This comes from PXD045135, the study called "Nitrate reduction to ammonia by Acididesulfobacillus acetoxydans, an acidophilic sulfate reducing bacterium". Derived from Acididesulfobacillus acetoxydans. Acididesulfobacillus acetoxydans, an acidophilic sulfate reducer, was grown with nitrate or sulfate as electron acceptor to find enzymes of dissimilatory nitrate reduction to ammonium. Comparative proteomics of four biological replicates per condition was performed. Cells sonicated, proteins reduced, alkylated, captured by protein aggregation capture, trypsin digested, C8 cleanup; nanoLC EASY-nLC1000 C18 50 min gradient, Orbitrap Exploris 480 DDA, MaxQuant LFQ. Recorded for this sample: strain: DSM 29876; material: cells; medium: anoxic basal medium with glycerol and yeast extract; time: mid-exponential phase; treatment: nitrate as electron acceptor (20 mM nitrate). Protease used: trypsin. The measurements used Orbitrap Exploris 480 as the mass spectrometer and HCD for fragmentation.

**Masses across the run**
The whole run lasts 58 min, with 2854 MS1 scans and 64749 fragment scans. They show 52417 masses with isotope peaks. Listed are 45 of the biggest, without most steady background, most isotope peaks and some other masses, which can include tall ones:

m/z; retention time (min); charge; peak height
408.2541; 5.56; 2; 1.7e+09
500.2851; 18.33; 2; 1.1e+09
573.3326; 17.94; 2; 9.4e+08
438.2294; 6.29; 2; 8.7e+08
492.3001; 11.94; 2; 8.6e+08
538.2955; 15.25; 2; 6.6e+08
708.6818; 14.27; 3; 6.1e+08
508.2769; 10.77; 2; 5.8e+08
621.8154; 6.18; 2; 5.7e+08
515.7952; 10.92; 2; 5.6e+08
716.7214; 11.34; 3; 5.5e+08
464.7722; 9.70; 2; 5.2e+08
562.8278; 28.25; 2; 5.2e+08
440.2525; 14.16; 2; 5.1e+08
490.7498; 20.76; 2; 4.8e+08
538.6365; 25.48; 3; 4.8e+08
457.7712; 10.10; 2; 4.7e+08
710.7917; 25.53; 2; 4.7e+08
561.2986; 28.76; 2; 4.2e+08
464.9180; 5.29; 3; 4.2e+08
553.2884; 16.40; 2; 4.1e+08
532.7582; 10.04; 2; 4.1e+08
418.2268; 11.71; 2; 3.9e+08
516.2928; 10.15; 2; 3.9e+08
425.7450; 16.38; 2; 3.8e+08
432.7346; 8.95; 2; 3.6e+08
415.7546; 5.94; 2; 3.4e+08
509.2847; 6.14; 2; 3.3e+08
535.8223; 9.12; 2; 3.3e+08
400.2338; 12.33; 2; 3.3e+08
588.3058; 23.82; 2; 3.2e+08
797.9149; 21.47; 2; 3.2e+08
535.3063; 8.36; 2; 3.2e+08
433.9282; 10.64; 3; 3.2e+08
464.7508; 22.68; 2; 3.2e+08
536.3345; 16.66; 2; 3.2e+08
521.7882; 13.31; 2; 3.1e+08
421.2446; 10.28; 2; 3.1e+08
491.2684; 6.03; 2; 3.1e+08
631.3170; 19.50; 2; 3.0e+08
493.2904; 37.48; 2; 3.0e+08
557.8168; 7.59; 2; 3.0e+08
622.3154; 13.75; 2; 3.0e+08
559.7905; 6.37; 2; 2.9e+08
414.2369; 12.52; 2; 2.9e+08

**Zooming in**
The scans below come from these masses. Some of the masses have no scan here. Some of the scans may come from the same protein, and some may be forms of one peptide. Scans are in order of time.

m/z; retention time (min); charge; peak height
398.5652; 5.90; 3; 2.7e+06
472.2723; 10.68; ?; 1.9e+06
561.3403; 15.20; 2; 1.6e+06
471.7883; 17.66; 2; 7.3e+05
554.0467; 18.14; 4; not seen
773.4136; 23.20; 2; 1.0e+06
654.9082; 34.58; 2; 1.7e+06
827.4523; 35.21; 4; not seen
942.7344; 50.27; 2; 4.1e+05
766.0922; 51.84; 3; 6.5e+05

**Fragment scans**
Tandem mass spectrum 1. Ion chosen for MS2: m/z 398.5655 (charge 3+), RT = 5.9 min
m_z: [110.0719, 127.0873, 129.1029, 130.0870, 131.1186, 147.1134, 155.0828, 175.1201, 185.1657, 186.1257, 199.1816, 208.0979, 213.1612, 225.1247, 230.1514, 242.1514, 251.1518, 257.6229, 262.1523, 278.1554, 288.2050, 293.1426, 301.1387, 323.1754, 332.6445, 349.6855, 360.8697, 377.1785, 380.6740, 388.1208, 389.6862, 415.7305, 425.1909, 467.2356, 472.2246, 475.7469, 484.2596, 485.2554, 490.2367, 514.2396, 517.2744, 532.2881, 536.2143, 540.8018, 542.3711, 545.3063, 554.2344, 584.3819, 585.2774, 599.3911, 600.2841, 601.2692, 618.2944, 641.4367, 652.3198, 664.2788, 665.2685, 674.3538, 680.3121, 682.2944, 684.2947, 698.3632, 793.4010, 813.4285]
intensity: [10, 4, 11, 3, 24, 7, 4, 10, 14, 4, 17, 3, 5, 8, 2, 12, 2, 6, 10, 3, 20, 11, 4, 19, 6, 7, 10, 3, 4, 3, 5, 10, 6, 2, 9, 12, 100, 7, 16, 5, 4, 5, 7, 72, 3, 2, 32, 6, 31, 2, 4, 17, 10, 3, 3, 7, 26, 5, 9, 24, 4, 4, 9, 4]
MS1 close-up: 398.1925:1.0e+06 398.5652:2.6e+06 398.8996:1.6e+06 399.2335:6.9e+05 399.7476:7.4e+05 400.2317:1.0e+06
Best candidate: ILHREQEIR
Probability correct: 99%
Assignments:
Imm-H: 110.0719
y1: 175.1201
a2: 199.1816
y2: 288.2050
y7+++: 323.1754
y8+++: 360.8697
y6++: 415.7305
y7-NH3++: 475.7469
y7++: 484.2596
y8-NH3++: 532.2881
y8++: 540.8018
y4: 545.3063
y5: 674.3538
y6-NH3: 813.4285

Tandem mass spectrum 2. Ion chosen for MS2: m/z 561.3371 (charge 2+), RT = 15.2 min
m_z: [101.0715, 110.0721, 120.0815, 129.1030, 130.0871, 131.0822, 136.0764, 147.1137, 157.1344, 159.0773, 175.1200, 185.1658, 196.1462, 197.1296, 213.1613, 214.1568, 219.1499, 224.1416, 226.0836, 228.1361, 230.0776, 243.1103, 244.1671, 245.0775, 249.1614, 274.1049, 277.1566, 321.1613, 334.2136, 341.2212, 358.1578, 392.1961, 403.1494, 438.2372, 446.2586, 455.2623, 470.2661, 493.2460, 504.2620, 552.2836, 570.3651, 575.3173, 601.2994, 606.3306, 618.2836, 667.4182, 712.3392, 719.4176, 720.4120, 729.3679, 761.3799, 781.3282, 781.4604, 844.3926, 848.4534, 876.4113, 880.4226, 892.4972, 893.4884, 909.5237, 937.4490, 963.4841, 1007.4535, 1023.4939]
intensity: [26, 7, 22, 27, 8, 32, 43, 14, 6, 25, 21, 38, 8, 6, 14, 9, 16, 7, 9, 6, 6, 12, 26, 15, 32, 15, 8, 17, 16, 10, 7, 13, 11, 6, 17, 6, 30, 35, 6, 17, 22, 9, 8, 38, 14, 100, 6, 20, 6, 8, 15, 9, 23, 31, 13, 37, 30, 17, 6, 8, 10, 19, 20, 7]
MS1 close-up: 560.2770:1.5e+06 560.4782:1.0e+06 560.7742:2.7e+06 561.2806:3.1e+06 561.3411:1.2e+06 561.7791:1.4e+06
Best candidate: LVQNPPVNLK
Probability correct: 90%
Assignments:
Imm-Q: 101.0715
y1-H2O: 129.1030
y1-NH3: 130.0871
y1: 147.1137
a2: 185.1658
b2: 213.1613
y6++: 334.2136
b3: 341.2212
b4-NH3: 438.2372
b4: 455.2623
y5: 570.3651
y6: 667.4182
y7: 781.4604
y8-NH3: 892.4972
y8: 909.5237
Probably mixed in: IYDQMPEPK/2 at m/z 560.77, with y2 244.1671, b2 277.1566, y4 470.2661, y6 729.3679, y7 844.3926, y8 1007.4535

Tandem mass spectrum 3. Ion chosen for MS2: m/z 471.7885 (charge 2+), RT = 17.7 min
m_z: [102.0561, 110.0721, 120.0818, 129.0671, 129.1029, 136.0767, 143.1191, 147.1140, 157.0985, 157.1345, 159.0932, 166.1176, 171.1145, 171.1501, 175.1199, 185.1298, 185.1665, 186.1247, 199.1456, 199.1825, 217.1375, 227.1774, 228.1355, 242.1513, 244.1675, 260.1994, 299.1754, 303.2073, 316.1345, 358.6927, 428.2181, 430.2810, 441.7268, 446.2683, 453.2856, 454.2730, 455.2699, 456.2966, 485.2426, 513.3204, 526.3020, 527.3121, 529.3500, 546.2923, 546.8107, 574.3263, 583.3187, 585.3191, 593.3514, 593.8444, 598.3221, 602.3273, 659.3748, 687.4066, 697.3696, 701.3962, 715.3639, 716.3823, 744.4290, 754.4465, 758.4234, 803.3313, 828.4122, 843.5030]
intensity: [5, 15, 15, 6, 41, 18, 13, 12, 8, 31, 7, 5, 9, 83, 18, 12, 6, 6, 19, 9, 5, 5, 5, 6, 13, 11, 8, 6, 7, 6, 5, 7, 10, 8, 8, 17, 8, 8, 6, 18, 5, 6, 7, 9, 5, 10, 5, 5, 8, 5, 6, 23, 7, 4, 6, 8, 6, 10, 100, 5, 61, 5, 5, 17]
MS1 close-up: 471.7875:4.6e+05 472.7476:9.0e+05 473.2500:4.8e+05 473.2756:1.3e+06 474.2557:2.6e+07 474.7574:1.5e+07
Best candidate: VVGLQADLK
Probability correct: 99%
Assignments:
y1-H2O: 129.1029
y1: 147.1140
a2: 171.1501
b2: 199.1456
y2: 260.1994
internal-GLQ: 299.1754
internal-LQAD: 428.2181
y4: 446.2683
y5: 574.3263
y6: 687.4066
y7: 744.4290
y8: 843.5030
Probably mixed in: ALGVNLAER/2 at m/z 471.77, with y1 175.1199, b2 185.1298, b3 242.1513, y5 602.3273, y6 701.3962, y7 758.4234

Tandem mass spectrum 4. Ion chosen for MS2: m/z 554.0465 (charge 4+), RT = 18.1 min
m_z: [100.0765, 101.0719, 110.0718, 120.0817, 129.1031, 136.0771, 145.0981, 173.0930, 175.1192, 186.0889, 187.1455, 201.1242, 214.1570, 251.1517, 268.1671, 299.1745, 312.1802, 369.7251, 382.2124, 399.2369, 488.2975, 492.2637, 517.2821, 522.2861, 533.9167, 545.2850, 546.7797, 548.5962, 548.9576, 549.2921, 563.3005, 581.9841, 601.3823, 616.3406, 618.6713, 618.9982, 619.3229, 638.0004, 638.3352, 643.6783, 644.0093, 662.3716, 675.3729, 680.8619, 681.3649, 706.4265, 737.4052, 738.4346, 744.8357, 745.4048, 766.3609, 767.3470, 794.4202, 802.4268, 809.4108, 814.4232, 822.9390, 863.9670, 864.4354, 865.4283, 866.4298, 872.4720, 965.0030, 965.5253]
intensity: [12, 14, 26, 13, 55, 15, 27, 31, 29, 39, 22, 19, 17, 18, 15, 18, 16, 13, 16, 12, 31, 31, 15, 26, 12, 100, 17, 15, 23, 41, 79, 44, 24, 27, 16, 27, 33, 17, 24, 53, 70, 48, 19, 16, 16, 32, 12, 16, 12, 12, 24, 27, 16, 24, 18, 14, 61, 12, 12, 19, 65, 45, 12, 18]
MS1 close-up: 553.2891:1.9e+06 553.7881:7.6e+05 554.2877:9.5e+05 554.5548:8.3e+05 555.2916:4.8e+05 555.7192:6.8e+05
Best candidate: no reliable match

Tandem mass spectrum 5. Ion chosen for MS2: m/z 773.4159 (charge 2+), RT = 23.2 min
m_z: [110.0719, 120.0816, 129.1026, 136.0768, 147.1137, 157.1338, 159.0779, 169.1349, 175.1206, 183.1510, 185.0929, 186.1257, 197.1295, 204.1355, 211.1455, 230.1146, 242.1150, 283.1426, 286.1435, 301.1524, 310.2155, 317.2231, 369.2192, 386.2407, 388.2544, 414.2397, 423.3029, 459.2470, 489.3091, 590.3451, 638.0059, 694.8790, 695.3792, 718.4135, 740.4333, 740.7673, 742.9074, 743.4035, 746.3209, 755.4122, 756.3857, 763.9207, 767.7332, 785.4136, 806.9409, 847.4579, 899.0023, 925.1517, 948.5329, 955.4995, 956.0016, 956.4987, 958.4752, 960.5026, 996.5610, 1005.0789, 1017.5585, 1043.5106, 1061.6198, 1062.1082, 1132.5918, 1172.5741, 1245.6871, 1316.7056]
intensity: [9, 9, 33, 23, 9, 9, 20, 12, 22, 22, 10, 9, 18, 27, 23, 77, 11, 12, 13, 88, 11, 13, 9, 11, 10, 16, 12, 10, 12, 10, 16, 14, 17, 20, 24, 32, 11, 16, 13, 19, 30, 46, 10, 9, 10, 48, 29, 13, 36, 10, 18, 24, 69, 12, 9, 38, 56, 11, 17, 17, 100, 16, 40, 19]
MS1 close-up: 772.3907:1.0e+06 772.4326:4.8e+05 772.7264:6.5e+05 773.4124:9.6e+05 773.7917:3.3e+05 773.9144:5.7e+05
Best candidate: SAAAIDGIEQTTALGK
Probability correct: 99%
Assignments:
y1-H2O: 129.1026
y1: 147.1137
b2: 159.0779
y2-H2O: 186.1257
y2: 204.1355
b3: 230.1146
b4-H2O: 283.1426
internal-IDG: 286.1435
b4: 301.1524
y3: 317.2231
a5: 386.2407
y4: 388.2544
b5: 414.2397
y5: 489.3091
y6: 590.3451
y7: 718.4135
y8: 847.4579
y10: 1017.5585
y11: 1132.5918
y12: 1245.6871
y13: 1316.7056

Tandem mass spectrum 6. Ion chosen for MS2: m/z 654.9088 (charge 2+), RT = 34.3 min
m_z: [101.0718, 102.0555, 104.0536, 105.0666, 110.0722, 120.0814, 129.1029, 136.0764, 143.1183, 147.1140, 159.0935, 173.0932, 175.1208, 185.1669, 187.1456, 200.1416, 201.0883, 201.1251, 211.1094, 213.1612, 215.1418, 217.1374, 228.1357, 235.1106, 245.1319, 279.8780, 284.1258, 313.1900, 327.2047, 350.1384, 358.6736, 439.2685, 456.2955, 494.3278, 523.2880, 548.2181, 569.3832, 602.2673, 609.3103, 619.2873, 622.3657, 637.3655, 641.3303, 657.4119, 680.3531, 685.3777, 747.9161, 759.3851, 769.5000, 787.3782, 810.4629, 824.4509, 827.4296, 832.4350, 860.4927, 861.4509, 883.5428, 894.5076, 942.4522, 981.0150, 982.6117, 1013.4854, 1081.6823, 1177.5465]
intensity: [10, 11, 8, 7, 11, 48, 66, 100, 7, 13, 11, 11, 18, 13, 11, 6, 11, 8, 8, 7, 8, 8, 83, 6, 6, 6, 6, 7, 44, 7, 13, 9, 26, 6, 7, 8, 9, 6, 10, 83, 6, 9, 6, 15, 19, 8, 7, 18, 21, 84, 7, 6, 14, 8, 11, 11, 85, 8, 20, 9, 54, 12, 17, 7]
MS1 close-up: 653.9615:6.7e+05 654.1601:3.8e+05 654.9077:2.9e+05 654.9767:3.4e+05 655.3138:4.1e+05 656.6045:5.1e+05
Best candidate: LNVVNLSLPALR
Probability correct: 99%
Assignments:
y1: 175.1208
a2: 200.1416
b2-NH3: 211.1094
b2: 228.1357
internal-NVV: 313.1900
b3: 327.2047
y4-NH3: 439.2685
y4: 456.2955
b5-NH3: 523.2880
y5: 569.3832
y7: 769.5000
y8: 883.5428
y9: 982.6117
y10: 1081.6823
Probably mixed in: RFEADPAYADFATMMVK/3 at m/z 654.98, with y1 147.1140, y5 609.3103, b5 619.2873, y6 680.3531, b7 787.3782, y8 942.4522, y9 1013.4854

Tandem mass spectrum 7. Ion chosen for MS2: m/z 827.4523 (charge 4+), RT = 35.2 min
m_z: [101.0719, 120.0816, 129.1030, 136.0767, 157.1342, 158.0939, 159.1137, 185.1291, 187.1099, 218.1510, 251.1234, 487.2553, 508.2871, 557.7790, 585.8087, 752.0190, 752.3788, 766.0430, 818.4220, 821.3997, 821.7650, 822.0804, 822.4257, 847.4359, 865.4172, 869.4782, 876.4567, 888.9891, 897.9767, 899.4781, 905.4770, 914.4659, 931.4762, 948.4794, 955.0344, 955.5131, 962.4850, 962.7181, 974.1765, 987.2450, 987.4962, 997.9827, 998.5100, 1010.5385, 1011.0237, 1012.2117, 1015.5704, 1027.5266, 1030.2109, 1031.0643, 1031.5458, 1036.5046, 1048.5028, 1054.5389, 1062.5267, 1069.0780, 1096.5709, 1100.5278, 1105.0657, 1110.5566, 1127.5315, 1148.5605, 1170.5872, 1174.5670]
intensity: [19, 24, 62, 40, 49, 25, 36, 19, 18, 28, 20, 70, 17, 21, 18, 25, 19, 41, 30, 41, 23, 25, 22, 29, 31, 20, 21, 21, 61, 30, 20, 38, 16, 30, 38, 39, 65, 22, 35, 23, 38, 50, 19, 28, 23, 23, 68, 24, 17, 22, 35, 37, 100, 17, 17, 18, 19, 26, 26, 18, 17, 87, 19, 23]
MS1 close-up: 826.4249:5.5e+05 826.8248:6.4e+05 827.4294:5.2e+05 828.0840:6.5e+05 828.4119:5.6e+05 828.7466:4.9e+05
Best candidate: none found

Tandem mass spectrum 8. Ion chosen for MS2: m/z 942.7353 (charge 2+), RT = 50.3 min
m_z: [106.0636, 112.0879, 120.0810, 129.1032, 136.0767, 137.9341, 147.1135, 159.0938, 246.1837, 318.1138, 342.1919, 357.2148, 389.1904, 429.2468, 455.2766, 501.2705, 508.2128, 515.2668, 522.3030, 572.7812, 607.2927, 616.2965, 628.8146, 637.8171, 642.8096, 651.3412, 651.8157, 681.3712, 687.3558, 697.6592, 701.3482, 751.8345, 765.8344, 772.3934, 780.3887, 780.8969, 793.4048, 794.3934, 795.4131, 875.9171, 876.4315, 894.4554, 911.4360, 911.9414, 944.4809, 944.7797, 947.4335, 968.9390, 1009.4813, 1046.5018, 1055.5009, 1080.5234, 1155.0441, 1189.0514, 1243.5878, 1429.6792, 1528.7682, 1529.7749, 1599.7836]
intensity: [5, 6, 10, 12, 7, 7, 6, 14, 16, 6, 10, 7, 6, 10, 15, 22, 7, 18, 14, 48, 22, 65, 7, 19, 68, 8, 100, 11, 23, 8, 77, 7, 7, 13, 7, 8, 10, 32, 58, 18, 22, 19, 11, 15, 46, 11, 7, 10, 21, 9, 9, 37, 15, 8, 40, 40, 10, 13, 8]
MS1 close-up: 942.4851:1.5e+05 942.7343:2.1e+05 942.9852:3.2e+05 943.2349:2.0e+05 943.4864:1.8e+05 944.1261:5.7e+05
Best candidate: unidentified

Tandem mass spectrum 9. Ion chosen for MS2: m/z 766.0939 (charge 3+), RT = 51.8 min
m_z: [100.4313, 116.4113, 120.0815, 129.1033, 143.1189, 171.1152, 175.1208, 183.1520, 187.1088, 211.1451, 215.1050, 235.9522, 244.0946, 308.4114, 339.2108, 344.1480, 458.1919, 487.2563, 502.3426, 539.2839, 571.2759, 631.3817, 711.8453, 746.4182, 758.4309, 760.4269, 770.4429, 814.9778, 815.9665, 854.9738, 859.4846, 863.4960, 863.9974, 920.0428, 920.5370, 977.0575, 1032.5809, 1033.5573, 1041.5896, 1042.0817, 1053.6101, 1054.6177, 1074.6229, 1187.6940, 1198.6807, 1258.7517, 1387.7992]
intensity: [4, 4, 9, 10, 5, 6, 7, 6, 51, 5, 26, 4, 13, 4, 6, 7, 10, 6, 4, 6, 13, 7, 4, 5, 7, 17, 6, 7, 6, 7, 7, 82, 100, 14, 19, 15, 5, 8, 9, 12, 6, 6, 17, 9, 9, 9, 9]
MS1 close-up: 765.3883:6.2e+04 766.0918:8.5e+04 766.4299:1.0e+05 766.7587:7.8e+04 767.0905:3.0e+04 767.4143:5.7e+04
Best candidate: DVENLPLQEALSKVEETLIR
Probability correct: 99%
Assignments:
y1: 175.1208
internal-LP-CO: 183.1520
a2: 187.1088
internal-LP: 211.1451
b2: 215.1050
internal-EN: 244.0946
b3: 344.1480
b4: 458.1919
y4: 502.3426
internal-PLQEA: 539.2839
b5: 571.2759
y5: 631.3817
y13++: 758.4309
y6: 760.4269
y14++: 814.9778
y15-NH3++: 854.9738
y7: 859.4846
y15++: 863.4960
y15++ 13C: 863.9974
y16++: 920.0428
y16++ 13C: 920.5370
y17++: 977.0575
y18-H2O++: 1032.5809
y18++: 1041.5896
y9: 1074.6229
y10: 1187.6940
y11: 1258.7517
y12: 1387.7992

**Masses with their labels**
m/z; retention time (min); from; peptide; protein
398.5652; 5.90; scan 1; ILHREQEIR; Arginine utilization regulatory protein RocR (A0A8S0Y381)
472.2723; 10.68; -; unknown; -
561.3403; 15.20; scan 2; LVQNPPVNLK; Arginine utilization regulatory protein RocR (A0A8S0Y381)
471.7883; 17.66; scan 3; VVGLQADLK; Arginine utilization regulatory protein RocR (A0A8S0Y381)
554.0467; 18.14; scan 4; unknown; -
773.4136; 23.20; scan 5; SAAAIDGIEQTTALGK; Arginine utilization regulatory protein RocR (A0A8S0Y381)
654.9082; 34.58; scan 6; LNVVNLSLPALR; Arginine utilization regulatory protein RocR (A0A8S0Y381)
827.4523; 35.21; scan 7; unknown; -
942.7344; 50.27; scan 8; unknown; -
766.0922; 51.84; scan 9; DVENLPLQEALSKVEETLIR; Arginine utilization regulatory protein RocR (A0A8S0Y381)

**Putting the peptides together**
- Scans 1, 2, 3, 5, 6 and 9: 6 peptides of Arginine utilization regulatory protein RocR (DEACI_2444, A0A8S0Y381). These scans cover residues 37-52, 78-86, 128-136, 314-325 and 402-431 of its 471 residues.